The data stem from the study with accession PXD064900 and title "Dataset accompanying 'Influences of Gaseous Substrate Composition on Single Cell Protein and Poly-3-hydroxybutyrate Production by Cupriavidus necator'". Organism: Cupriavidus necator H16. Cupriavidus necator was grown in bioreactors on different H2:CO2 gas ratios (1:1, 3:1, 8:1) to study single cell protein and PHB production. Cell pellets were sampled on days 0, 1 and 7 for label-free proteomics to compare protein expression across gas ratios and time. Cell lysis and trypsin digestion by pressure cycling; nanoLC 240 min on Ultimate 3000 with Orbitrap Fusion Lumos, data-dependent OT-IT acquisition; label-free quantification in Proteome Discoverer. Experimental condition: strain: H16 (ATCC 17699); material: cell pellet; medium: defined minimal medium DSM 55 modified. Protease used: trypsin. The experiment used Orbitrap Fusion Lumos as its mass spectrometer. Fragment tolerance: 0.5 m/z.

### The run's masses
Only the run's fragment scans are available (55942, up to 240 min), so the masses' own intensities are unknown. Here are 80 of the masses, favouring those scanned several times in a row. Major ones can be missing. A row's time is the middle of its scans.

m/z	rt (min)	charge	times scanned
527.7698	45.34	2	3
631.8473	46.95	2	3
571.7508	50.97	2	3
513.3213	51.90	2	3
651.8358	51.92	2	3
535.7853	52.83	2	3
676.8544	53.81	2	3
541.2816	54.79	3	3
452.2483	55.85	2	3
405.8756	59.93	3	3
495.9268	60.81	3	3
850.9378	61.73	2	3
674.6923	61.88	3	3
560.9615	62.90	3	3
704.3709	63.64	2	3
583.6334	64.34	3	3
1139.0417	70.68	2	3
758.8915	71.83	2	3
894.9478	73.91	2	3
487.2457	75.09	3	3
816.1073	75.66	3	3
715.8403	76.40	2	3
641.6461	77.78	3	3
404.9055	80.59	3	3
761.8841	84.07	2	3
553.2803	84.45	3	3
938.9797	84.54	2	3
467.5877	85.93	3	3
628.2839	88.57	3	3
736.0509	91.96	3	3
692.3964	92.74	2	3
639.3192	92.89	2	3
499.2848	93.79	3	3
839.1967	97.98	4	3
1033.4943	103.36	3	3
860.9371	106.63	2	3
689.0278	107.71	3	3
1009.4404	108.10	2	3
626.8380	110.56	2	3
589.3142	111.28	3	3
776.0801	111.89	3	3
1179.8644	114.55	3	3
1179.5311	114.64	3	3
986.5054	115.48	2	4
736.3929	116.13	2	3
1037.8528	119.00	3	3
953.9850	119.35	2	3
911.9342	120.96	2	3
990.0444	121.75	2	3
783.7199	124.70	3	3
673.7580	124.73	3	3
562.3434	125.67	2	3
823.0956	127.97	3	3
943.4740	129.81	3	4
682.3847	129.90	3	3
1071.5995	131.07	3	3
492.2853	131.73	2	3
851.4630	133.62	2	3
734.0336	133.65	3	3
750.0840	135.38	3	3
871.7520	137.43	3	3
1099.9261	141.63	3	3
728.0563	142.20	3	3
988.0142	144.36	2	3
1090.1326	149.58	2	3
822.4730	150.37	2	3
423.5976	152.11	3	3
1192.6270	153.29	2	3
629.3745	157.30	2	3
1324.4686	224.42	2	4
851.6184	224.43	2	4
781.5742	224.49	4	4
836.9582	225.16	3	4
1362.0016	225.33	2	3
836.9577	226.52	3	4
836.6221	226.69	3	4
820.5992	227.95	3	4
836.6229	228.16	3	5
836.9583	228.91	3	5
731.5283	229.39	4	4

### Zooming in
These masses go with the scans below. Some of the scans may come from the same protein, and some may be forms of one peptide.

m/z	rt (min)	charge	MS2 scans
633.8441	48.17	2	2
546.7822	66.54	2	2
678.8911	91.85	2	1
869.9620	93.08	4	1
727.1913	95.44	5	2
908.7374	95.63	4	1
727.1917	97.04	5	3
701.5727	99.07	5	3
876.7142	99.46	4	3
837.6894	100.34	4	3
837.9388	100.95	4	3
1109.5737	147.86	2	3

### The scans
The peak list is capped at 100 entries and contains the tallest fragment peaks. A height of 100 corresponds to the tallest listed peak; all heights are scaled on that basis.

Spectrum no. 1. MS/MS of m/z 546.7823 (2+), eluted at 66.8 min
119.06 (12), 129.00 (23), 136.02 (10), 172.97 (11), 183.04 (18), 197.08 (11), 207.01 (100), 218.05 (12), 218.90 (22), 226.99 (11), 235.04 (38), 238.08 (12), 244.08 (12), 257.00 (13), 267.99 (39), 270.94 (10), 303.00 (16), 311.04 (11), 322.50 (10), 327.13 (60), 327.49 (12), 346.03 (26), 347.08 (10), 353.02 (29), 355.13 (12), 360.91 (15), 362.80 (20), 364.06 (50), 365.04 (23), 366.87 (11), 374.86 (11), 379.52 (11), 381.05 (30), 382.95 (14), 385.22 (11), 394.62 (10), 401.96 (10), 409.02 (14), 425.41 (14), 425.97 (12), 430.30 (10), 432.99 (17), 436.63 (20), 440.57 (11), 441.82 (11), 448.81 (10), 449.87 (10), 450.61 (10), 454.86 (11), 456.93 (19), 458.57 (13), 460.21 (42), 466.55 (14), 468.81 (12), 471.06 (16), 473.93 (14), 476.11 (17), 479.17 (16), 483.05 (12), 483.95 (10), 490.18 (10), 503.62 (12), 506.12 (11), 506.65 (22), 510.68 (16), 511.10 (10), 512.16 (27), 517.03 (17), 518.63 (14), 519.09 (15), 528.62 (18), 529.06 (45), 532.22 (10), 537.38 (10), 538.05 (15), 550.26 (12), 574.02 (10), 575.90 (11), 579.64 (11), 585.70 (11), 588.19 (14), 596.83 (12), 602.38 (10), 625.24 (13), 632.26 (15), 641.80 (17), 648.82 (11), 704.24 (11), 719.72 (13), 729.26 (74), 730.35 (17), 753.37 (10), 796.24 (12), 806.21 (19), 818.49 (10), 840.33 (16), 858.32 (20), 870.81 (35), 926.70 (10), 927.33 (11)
What each peak is: 218.05 [y2 +AK], 347.08 [y3 +E], 460.21 [y4 +I], 632.26 [y6 +TA], 729.26 [y7 +P], 858.32 [y8 +E], 235.04 [b2 +SF], 364.06 [b3 +E], 129.00 [y1-H2O], 840.33 [y8-H2O], 346.03 [b3-H2O], 207.01 [a2], 730.35 [y7 13C]
Matches:
  SFEPTAIEAK (confidence 98%)

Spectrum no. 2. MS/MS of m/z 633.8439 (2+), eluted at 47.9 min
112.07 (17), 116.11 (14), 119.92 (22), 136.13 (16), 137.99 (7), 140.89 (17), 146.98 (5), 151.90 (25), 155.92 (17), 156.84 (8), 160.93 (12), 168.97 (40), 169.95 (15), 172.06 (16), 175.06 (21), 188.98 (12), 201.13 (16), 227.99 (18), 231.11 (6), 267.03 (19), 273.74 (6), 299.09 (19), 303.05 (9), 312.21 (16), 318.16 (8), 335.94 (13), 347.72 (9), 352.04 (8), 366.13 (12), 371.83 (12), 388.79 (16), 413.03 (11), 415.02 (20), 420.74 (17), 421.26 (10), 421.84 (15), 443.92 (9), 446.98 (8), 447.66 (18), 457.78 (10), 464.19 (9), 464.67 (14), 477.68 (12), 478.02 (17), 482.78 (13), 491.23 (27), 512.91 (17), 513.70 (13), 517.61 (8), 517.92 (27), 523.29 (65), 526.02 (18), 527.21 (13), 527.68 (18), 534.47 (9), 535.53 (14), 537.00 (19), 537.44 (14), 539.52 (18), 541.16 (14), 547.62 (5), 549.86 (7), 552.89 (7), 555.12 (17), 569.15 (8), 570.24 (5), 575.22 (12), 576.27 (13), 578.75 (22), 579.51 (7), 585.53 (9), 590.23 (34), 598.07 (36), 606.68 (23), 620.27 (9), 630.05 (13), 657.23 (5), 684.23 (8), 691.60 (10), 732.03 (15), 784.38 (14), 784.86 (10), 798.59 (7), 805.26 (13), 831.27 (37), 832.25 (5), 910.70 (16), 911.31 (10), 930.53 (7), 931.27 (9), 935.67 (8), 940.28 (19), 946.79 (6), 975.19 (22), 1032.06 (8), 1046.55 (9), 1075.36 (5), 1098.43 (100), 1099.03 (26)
What each peak is: 175.06 [y1 +R], 303.05 [y2 +Q], 831.27 [y7], 930.53 [y8 +V], 1098.43 [y10 +PA], 549.86 [y10++], 598.07 [y11++ +P], 168.97 [b2 +AP], 1075.36 [b11-NH3], 140.89 [a2], 832.25 [y7 13C]
Matches:
  APPAVVAQETQR (confidence 99%)

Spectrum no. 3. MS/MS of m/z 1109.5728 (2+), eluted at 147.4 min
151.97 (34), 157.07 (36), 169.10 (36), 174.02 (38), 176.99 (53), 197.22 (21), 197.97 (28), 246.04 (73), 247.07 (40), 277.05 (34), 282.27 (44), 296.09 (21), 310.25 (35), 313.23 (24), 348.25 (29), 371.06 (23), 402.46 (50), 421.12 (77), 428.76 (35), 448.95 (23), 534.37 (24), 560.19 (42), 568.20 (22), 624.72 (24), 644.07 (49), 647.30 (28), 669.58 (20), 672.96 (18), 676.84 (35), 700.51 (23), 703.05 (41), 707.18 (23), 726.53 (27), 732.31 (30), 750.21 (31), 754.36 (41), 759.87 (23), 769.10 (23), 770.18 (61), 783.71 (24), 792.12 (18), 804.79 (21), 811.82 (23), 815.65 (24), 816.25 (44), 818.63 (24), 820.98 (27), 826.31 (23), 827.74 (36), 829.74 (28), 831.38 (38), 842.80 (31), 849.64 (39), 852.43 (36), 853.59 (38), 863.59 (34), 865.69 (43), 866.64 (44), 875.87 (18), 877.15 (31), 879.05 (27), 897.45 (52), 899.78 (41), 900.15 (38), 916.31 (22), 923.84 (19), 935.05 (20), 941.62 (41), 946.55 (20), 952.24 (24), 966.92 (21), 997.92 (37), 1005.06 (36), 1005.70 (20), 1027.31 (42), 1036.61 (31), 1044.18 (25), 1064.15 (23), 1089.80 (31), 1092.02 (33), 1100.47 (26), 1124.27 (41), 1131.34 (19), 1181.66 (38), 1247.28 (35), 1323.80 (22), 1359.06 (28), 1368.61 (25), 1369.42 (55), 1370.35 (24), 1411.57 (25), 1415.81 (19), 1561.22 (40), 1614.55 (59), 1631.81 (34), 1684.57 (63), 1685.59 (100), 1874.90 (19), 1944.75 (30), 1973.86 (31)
What each peak is: 246.04 [y2 +VK], 560.19 [y6], 707.18 [y7 +F], 1369.42 [y12], 1684.57 [y15 +ADE], 842.80 [y15++], 421.12 [b4], 534.37 [b5 +I], 829.74 [b14++], 1036.61 [b19++], 831.38 [b8-H2O], 1100.47 [p-H2O++], 1370.35 [y12 13C]
Matches:
  [-17.0265]-QIPVIADEYVDREFGTGVVK (confidence 99%)

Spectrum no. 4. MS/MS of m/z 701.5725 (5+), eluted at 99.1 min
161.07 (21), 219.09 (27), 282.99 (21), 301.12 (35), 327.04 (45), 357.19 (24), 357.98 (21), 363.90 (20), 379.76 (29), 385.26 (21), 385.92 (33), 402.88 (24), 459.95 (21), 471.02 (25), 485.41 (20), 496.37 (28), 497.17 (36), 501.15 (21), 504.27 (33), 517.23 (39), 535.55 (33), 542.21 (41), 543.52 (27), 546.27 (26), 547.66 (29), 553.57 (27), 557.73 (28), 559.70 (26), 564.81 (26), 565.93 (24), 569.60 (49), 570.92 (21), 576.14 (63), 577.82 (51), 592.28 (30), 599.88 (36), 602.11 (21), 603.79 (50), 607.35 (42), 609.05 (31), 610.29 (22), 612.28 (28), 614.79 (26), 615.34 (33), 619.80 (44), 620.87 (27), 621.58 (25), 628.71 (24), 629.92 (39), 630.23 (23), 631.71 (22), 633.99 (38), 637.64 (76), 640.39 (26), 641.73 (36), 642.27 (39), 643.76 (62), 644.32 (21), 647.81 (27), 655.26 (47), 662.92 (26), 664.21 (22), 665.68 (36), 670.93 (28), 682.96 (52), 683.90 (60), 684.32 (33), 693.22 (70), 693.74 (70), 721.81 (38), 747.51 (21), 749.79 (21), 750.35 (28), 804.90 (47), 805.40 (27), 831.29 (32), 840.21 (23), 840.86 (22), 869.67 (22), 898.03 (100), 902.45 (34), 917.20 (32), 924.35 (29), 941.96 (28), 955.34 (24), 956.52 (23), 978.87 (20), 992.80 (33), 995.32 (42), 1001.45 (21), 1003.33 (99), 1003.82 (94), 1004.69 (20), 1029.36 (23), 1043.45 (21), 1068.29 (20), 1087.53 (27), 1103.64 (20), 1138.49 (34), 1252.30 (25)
What each peak is: 301.12 [y3 +PGK], 542.21 [y6 +AIG], 655.26 [y7 +L], 840.86 [y17++], 955.34 [y19++ +DN], 1003.33 [y20++ +P], 385.26 [b3 +RLD], 1029.36 [b9], 643.76 [b12++ +SGI], 1103.64 [b21-H2O++], 357.19 [a3]
Matches:
  RLDNETKTASGIVIPDNAAEKPDQGEVLAIGPGK (confidence 99%)

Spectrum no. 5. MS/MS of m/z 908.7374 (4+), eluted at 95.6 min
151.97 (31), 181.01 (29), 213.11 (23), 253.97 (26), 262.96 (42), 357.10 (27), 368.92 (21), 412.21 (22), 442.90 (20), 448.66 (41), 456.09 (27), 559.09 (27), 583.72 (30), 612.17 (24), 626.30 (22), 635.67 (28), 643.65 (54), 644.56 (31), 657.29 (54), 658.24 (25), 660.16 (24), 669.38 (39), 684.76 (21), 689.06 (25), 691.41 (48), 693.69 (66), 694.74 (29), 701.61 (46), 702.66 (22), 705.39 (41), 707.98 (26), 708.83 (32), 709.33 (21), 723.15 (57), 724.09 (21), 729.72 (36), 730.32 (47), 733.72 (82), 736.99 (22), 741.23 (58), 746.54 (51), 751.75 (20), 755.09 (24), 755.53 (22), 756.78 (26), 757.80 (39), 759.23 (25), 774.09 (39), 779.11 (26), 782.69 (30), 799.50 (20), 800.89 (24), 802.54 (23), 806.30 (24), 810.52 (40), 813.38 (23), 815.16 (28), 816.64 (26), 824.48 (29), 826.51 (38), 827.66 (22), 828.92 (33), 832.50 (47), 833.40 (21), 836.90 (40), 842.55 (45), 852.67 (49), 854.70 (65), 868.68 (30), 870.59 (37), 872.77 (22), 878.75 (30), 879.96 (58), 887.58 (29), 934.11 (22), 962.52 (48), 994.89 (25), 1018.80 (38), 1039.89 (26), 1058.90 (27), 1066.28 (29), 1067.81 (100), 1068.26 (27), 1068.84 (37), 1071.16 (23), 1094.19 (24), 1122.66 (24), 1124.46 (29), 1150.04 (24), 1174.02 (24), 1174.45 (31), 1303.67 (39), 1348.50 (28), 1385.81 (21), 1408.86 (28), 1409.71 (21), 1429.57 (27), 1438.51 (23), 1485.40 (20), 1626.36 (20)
What each peak is: 1408.86 [y14], 1018.80 [y20++], 1067.81 [y21++ +P], 1124.46 [y22++ +I], 1174.02 [y23++ +V], 559.09 [b10++], 1385.81 [b13 +GIV], 412.21 [y4-NH3], 868.68 [y26+++ or y17++], 1409.71 [y14 13C]
Matches:
  RLDNETKTASGIVIPDNAAEKPDQGEVLAIGPGKK (confidence 90%)

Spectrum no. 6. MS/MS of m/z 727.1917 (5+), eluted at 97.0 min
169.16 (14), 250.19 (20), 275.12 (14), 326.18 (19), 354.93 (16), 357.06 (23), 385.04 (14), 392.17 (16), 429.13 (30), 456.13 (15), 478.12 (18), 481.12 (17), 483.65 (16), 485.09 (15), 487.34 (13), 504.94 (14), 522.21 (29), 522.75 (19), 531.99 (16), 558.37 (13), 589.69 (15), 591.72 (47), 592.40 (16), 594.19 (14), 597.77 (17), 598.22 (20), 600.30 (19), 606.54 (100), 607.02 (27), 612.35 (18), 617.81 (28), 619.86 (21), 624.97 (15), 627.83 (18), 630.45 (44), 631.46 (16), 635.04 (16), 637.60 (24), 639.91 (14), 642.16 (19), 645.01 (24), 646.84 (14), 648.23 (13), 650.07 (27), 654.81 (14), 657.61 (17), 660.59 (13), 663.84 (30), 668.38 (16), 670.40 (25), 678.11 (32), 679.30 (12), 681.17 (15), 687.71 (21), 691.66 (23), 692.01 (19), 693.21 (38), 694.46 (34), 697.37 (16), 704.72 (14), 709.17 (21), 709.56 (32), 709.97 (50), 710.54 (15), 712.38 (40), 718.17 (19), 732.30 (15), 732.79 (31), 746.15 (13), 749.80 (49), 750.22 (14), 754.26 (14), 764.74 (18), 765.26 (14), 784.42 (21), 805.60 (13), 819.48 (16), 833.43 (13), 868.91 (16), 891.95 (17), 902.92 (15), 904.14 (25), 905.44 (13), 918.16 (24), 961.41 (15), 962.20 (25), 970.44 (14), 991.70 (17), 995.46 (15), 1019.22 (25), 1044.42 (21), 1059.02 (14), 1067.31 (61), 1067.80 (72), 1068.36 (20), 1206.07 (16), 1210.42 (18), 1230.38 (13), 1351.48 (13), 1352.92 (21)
Compared with scan 4, the neutral mass is about 128.10 Da heavier. Shifted by that mass, divided by the ion's charge: scan 4's y6 to 670.40 (y7 here), y19++ to 1019.22 (y20++ here), y20++ to 1067.80 (y21++ here).
What each peak is: 275.12 [y2 +KK], 670.40 [y7], 1019.22 [y20++], 1067.80 [y21++ +P], 1230.38 [y24++ +IVI], 250.19 [b4++], 693.21 [b13++], 429.13 [y4 or b7++], 712.38 [y21+++ or b6-NH3], 749.80 [y22+++ or b14++]
Matches:
  RLDNETKTASGIVIPDNAAEKPDQGEVLAIGPGKK (confidence 99%)

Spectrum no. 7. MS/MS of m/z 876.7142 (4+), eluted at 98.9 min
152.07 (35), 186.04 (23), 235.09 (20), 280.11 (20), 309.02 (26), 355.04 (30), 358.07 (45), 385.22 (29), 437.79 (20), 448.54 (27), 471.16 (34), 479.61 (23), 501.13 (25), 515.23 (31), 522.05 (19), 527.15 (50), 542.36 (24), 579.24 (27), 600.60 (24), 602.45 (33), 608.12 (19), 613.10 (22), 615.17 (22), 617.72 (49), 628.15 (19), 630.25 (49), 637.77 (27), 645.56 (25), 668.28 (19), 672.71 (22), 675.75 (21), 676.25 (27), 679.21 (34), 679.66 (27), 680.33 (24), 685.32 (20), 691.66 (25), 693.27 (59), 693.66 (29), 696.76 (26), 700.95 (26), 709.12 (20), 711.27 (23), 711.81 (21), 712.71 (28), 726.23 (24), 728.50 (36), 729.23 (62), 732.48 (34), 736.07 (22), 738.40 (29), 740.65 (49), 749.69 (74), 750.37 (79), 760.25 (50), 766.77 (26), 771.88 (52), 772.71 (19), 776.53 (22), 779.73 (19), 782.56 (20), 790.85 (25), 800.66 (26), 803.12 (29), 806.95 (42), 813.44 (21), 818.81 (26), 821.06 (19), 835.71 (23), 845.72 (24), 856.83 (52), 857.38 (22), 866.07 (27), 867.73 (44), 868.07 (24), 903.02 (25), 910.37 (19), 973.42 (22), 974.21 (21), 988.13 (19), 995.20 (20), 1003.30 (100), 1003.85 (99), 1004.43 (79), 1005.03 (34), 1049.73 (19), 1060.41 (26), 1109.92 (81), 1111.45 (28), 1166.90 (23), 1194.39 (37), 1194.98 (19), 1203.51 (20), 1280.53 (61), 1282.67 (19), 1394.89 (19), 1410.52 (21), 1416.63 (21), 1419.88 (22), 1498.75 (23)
Same neutral mass as scan 4, at another charge and at about the same time. Recurring here: scan 4's b3, y6 and y20++.
What each peak is: 358.07 [y4], 471.16 [y5 +I], 542.36 [y6 +A], 1280.53 [y13], 1003.30 [y20++], 1060.41 [y21++ +I], 1109.92 [y22++ +V], 1194.39 [y24++ +GI], 385.22 [b3 +RLD], 628.15 [b5 +NE], 729.23 [b6 +T], 857.38 [b7 +K], 479.61 [b8++ +T], 515.23 [b9++ +A], 693.27 [b13++], 1498.75 [b14 +I], 749.69 [b14++], 1282.67 [b24++], 1049.73 [b30+++], 186.04 [y2-H2O], 711.27 [b6-H2O]
Matches:
  RLDNETKTASGIVIPDNAAEKPDQGEVLAIGPGK (confidence 90%)

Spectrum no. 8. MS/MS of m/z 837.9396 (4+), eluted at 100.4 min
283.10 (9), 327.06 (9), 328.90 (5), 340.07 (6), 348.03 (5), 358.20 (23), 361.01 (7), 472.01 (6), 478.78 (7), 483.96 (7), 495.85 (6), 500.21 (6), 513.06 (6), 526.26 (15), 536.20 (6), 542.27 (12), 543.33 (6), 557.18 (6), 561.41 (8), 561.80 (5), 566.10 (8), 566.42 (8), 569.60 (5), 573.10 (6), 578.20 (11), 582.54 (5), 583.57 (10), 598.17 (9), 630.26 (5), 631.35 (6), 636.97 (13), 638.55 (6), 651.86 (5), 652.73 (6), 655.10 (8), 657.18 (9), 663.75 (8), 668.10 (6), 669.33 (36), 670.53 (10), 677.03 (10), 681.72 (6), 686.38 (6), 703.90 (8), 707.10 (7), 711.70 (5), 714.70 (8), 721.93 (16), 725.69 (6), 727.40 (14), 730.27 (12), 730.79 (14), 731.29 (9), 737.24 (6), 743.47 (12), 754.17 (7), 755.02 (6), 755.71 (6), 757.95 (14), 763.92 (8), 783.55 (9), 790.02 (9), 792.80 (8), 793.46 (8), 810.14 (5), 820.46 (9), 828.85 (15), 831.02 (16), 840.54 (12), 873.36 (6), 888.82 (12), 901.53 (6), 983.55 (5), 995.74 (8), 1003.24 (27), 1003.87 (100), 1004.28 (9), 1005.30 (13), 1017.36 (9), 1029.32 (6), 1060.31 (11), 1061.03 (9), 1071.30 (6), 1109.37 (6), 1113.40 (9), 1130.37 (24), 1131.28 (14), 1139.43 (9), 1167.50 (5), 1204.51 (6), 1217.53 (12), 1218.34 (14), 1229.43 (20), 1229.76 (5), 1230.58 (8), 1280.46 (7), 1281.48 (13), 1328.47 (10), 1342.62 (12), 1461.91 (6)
What each peak is: 358.20 [y4], 542.27 [y6 +AI], 1280.46 [y13], 840.54 [y17++], 1003.87 [y20++ +PDN], 669.33 [y20+++], 1060.31 [y21++ +I], 472.01 [b4], 573.10 [b5 +T], 873.36 [b8 +KTA], 1017.36 [b10 +SG], 1130.37 [b11 +I], 1342.62 [b13 +VI], 1204.51 [b23++], 283.10 [y3-H2O], 340.07 [y4-H2O], 1113.40 [b11-NH3], 1131.28 [b11 13C]
Matches:
  LDNETKTASGIVIPDNAAEKPDQGEVLAIGPGK selected as M+1 (confidence 98%)

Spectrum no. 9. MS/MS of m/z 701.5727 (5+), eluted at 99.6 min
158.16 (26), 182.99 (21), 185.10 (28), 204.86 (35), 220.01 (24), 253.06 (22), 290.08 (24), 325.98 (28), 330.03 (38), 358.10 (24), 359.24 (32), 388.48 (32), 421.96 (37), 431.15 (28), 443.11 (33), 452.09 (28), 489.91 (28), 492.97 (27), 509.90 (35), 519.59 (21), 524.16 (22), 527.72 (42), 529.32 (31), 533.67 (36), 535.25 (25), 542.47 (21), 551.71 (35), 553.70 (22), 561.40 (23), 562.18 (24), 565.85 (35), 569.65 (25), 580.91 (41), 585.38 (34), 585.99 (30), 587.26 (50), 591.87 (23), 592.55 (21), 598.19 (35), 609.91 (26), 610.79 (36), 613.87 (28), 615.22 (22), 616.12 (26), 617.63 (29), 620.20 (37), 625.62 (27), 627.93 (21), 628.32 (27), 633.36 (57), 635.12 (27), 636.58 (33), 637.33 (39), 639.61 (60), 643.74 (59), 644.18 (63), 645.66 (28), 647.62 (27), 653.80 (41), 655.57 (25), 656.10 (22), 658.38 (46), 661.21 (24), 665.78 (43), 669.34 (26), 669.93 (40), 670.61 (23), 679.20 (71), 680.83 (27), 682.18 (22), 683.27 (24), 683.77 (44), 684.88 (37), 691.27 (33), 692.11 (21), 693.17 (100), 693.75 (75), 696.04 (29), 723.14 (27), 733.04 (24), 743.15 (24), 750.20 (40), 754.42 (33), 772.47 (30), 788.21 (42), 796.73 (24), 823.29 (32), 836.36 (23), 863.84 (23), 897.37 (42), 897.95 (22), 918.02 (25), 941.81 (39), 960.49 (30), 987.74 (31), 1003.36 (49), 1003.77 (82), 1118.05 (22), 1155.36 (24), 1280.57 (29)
Same neutral mass as scan 7, in a different charge state. Recurring here: scan 7's b5, y4, y6, y13 and y20++.
What each peak is: 358.10 [y4], 542.47 [y6 +AI], 655.57 [y7 +L], 754.42 [y8 +V], 592.55 [y12++], 1280.57 [y13 +P], 897.37 [y18++], 1003.77 [y20++ +PD], 628.32 [b5], 587.26 [b11++], 644.18 [b12++ +I], 750.20 [b14++ +VI], 637.33 [y19+++ or y7-H2O]
Matches:
  RLDNETKTASGIVIPDNAAEKPDQGEVLAIGPGK (confidence 90%)

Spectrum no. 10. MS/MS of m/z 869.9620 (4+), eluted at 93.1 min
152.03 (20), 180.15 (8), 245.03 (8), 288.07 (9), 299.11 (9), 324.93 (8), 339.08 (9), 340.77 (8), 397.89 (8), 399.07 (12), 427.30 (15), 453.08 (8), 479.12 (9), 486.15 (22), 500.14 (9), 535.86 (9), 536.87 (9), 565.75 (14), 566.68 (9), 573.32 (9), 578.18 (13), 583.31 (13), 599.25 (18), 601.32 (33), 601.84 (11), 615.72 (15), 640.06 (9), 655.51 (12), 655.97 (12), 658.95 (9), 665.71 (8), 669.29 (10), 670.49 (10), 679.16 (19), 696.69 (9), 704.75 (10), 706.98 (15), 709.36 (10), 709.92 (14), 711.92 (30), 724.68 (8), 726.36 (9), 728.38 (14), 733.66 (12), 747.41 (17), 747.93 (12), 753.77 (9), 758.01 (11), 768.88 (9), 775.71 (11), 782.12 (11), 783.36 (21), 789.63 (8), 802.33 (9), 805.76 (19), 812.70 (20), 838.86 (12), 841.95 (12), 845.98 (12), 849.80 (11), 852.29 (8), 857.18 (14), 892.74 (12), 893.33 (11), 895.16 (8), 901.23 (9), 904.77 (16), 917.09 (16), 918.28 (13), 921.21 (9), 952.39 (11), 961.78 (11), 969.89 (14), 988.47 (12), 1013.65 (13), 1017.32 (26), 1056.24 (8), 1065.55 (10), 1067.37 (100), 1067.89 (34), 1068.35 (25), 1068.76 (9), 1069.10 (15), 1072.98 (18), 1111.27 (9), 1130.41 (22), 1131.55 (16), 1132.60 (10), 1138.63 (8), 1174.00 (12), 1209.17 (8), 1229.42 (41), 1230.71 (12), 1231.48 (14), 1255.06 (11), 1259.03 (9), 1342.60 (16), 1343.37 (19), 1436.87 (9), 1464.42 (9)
What each peak is: 486.15 [y5], 599.25 [y6 +I], 783.36 [y8 +LA], 704.75 [y14++], 1067.37 [y21++], 1174.00 [y23++ +VI], 1259.03 [y25++ +GI], 802.33 [b7], 1017.32 [b10 +ASG], 1130.41 [b11 +I], 565.75 [b11++], 1229.42 [b12 +V], 1342.60 [b13 +I], 324.93 [b3-H2O], 1131.55 [b11 13C]
Matches:
  LDNETKTASGIVIPDNAAEKPDQGEVLAIGPGKK selected as M+1 (confidence 95%)

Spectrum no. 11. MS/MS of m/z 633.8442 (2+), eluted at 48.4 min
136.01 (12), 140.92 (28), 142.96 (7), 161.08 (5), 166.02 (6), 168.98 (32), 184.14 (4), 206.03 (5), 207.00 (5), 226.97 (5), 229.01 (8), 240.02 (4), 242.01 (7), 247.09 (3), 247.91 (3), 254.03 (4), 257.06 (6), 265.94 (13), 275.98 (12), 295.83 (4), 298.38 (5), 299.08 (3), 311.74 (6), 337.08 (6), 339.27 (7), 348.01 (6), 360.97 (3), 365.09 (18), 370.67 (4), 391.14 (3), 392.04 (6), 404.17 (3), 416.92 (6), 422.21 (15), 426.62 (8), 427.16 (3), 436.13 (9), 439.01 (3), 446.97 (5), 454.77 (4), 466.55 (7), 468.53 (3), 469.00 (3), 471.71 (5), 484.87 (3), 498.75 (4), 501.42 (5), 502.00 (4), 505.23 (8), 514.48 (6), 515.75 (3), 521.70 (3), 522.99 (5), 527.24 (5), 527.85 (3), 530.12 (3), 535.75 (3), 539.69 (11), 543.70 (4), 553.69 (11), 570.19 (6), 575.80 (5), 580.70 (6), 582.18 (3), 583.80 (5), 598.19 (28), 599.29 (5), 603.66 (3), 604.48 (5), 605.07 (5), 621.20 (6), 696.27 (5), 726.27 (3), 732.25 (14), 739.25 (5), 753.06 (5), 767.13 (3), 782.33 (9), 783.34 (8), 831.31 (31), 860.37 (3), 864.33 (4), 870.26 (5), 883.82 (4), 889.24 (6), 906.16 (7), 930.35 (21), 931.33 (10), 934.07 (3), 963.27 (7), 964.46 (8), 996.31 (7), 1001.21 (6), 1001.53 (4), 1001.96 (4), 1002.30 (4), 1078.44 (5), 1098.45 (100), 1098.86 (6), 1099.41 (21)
The same precursor as scan 2. Shared peaks include scan 2's b2, y7, y8, y10 and y11++.
What each peak is: 404.17 [y3 +TQR], 732.25 [y6 +AQE], 831.31 [y7 +V], 930.35 [y8 +V], 1098.45 [y10 +PA], 598.19 [y11++ +P], 168.98 [b2 +AP], 265.94 [b3 +P], 337.08 [b4 +A], 436.13 [b5 +V], 964.46 [b10], 140.92 [a2], 931.33 [y8 13C]
Matches:
  APPAVVAQETQR (confidence 99%)

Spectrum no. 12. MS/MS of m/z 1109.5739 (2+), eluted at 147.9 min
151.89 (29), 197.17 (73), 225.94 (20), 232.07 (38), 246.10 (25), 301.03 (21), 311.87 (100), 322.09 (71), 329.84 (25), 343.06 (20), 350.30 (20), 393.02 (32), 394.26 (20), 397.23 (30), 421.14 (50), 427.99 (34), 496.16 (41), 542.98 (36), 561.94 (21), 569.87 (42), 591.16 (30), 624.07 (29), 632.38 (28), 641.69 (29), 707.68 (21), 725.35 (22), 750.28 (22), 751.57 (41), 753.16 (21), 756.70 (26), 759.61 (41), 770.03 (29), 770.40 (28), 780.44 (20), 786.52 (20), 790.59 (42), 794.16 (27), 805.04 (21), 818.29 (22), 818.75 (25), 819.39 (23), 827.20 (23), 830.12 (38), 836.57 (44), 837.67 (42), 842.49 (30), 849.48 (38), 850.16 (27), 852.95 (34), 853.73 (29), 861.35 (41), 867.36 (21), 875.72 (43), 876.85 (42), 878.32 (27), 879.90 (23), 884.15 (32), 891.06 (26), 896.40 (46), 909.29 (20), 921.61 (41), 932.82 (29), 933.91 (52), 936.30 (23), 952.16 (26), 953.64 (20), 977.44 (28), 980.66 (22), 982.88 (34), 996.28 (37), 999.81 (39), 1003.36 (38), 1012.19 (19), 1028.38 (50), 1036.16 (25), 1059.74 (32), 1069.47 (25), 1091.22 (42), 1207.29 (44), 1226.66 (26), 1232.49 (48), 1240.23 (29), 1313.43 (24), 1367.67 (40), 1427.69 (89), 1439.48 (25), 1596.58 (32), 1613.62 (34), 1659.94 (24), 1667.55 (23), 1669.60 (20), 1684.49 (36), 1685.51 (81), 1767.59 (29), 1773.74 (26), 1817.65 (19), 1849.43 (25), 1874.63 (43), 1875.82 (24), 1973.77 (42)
The same precursor as scan 3. Recurring here: that scan's b4, b14++, y2 and y15.
What each peak is: 246.10 [y2 +VK], 836.57 [y8], 1613.62 [y14], 1684.49 [y15 +A], 322.09 [b3 +[-17.0265]-QIP], 421.14 [b4 +V], 849.48 [b8], 1012.19 [b9 +Y], 1226.66 [b11 +VD], 830.12 [b14++ +REF], 818.29 [y8-H2O], 819.39 [y8-NH3], 197.17 [a2]
Matches:
  [-17.0265]-QIPVIADEYVDREFGTGVVK (confidence 99%)

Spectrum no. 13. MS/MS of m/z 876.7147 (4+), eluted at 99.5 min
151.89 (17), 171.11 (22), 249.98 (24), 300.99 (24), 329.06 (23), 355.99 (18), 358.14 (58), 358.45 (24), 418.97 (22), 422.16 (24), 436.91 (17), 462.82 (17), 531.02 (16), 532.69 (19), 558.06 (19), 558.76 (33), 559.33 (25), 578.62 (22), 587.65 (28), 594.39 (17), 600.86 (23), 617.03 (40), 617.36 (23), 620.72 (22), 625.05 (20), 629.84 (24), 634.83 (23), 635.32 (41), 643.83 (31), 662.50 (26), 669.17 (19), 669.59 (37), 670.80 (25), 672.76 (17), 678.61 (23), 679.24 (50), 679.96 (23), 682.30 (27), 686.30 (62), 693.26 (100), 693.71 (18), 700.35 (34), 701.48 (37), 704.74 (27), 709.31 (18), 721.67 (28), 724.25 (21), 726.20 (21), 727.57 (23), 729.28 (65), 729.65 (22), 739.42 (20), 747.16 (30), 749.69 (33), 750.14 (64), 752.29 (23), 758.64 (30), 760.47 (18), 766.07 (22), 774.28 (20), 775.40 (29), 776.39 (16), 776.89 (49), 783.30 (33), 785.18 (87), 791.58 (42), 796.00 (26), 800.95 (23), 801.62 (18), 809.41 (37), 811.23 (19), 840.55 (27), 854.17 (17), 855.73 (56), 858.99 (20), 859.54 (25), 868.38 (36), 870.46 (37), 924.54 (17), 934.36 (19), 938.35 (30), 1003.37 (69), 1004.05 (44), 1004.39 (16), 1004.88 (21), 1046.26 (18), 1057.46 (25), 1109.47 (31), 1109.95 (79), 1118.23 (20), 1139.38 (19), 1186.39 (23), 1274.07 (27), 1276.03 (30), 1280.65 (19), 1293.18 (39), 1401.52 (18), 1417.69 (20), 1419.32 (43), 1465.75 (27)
The same precursor as scan 7. The peaks in common include that scan's b6, b14++, y4, y13, y20++ and y22++.
What each peak is: 300.99 [y3 +PGK], 358.14 [y4 +G], 1280.65 [y13], 1003.37 [y20++], 669.59 [y20+++], 1109.95 [y22++ +VI], 729.28 [b6], 558.76 [b10++], 643.83 [b12++ +GI], 750.14 [b14++ +VI], 840.55 [y17++ or b7-NH3]
Matches:
  RLDNETKTASGIVIPDNAAEKPDQGEVLAIGPGK (confidence 90%)

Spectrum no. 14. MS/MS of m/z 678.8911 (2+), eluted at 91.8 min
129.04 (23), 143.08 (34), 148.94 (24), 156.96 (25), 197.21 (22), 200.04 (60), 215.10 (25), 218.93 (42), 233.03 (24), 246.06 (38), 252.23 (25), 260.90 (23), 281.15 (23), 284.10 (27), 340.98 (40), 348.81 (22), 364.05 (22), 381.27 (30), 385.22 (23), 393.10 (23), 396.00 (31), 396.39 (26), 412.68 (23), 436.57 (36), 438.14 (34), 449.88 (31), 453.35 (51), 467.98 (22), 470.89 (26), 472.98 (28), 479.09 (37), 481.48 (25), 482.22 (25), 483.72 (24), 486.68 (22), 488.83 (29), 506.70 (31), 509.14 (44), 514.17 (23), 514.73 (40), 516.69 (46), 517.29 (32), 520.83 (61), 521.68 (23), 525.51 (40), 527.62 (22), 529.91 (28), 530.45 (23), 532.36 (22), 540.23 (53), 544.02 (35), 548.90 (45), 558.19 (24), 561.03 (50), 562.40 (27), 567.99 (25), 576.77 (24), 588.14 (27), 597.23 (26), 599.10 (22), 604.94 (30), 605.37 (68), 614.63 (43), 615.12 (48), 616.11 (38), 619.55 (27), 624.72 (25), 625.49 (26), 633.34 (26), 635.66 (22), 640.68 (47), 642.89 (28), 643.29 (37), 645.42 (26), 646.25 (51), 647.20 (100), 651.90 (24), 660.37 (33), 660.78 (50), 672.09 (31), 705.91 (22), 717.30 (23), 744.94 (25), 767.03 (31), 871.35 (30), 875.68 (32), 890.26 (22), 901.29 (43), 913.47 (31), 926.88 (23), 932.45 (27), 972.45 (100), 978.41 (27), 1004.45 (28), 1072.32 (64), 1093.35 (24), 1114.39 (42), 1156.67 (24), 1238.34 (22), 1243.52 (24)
What each peak is: 646.25 [y6], 717.30 [y7 +A], 901.29 [y9 +AL], 972.45 [y10 +A], 486.68 [y10++], 1243.52 [y13 +ATV], 385.22 [b4], 129.04 [y1-H2O], 438.14 [b5-H2O], 509.14 [b6-H2O], 156.96 [a2]
Matches:
  LATVAALAPSDLSK (confidence 85%)

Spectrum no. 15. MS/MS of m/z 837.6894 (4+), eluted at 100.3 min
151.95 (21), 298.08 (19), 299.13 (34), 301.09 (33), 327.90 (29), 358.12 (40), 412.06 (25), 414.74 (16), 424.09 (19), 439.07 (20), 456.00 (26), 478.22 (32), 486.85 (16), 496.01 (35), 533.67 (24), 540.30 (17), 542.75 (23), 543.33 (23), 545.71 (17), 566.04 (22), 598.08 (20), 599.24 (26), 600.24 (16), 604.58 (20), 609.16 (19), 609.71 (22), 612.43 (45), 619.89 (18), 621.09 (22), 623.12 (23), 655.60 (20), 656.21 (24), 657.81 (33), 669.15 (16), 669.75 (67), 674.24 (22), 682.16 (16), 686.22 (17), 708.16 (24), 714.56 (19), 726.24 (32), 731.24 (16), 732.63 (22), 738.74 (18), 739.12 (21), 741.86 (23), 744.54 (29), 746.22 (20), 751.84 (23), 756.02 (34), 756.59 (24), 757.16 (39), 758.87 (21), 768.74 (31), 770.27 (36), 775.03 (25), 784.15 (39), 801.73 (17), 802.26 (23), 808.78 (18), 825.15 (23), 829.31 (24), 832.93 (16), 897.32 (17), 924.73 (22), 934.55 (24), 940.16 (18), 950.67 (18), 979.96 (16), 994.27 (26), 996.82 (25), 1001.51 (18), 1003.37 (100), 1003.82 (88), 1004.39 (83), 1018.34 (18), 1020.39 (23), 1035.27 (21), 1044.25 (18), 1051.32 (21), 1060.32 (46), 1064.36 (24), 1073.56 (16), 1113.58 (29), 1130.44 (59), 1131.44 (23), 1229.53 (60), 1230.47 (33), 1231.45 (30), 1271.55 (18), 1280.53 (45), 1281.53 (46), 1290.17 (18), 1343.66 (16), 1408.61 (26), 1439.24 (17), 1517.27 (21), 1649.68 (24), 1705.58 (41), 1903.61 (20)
Relative to scan 9, the neutral mass is about 156.10 Da lighter. The peaks in common include that scan's y4, y13 and y20++.
What each peak is: 301.09 [y3 +PGK], 358.12 [y4 +G], 1280.53 [y13], 1408.61 [y14 +K], 1003.37 [y20++], 1060.32 [y21++ +I], 802.26 [b7], 1130.44 [b11], 1229.53 [b12 +V], 1439.24 [b28++ or y29++], 1131.44 [b11 13C], 1230.47 [b12 13C], 1281.53 [y13 13C]
Matches:
  LDNETKTASGIVIPDNAAEKPDQGEVLAIGPGK (confidence 90%)

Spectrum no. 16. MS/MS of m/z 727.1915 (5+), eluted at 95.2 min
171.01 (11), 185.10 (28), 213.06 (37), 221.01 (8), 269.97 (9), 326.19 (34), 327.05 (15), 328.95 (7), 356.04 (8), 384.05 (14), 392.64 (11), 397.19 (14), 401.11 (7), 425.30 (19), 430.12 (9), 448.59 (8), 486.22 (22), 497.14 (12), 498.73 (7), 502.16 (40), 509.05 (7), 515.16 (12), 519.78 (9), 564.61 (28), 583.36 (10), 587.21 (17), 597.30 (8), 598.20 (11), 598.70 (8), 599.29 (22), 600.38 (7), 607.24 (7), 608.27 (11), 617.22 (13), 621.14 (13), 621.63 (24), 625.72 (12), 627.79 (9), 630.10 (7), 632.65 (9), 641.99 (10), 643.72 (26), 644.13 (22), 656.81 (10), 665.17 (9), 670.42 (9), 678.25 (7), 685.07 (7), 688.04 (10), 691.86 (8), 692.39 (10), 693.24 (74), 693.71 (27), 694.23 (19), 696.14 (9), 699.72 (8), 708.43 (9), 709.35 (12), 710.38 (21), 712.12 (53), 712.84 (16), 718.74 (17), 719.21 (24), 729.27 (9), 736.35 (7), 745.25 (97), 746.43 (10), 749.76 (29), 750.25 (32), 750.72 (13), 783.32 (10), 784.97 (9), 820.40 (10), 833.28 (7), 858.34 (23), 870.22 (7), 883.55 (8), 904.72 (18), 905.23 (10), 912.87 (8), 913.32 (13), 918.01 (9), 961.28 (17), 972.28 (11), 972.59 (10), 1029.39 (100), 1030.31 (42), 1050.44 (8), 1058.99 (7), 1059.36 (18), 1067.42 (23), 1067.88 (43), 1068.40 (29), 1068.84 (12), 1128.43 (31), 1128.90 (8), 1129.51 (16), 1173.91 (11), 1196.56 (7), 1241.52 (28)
The same precursor as scan 6, but 2 min earlier. Shared peaks include scan 6's b13++, y7 and y21++.
What each peak is: 486.22 [y5], 599.29 [y6 +I], 670.42 [y7 +A], 783.32 [y8 +L], 1068.40 [y11 +GEV], 1196.56 [y12 +Q], 1067.88 [y21++], 712.12 [y21+++], 269.97 [b2 +RL], 729.27 [b6], 1029.39 [b9 +KTA], 515.16 [b9++], 587.21 [b11++ +SG], 643.72 [b12++ +I], 693.24 [b13++ +V], 912.87 [b17++], 1050.44 [y11-H2O], 749.76 [b14++ or y22+++], 600.38 [y6 13C], 1030.31 [b9 13C]
Matches:
  RLDNETKTASGIVIPDNAAEKPDQGEVLAIGPGKK (confidence 98%)

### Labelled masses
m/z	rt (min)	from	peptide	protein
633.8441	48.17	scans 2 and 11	APPAVVAQETQR	valS
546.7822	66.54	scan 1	SFEPTAIEAK	valS
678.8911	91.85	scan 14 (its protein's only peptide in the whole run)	LATVAALAPSDLSK	CYTH domain-containing protein (Q0K6H9) (rests on one peptide)
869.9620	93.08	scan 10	LDNETKTASGIVIPDNAAEKPDQGEVLAIGPGKK selected as M+1	groES
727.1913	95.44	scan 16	RLDNETKTASGIVIPDNAAEKPDQGEVLAIGPGKK	groES
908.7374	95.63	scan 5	RLDNETKTASGIVIPDNAAEKPDQGEVLAIGPGKK	groES
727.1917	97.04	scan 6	RLDNETKTASGIVIPDNAAEKPDQGEVLAIGPGKK	groES
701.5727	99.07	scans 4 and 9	RLDNETKTASGIVIPDNAAEKPDQGEVLAIGPGK	groES
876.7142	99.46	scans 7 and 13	RLDNETKTASGIVIPDNAAEKPDQGEVLAIGPGK	groES
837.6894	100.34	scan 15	LDNETKTASGIVIPDNAAEKPDQGEVLAIGPGK	groES
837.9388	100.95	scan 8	LDNETKTASGIVIPDNAAEKPDQGEVLAIGPGK selected as M+1	groES
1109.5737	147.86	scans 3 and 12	[-17.0265]-QIPVIADEYVDREFGTGVVK	valS

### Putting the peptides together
- Scans 1, 2, 3, 11 and 12: 3 peptides of Valine--tRNA ligase (valS, Q0K841). These scans cover residues 11-20, 263-282 and 924-935 of its 955 residues.
- Scans 4, 5, 6, 7, 8, 9, 10, 13, 15 and 16: 4 peptides of Co-chaperonin GroES (groES, Q0KDR8). These scans cover residues 14-48 of its 96 residues.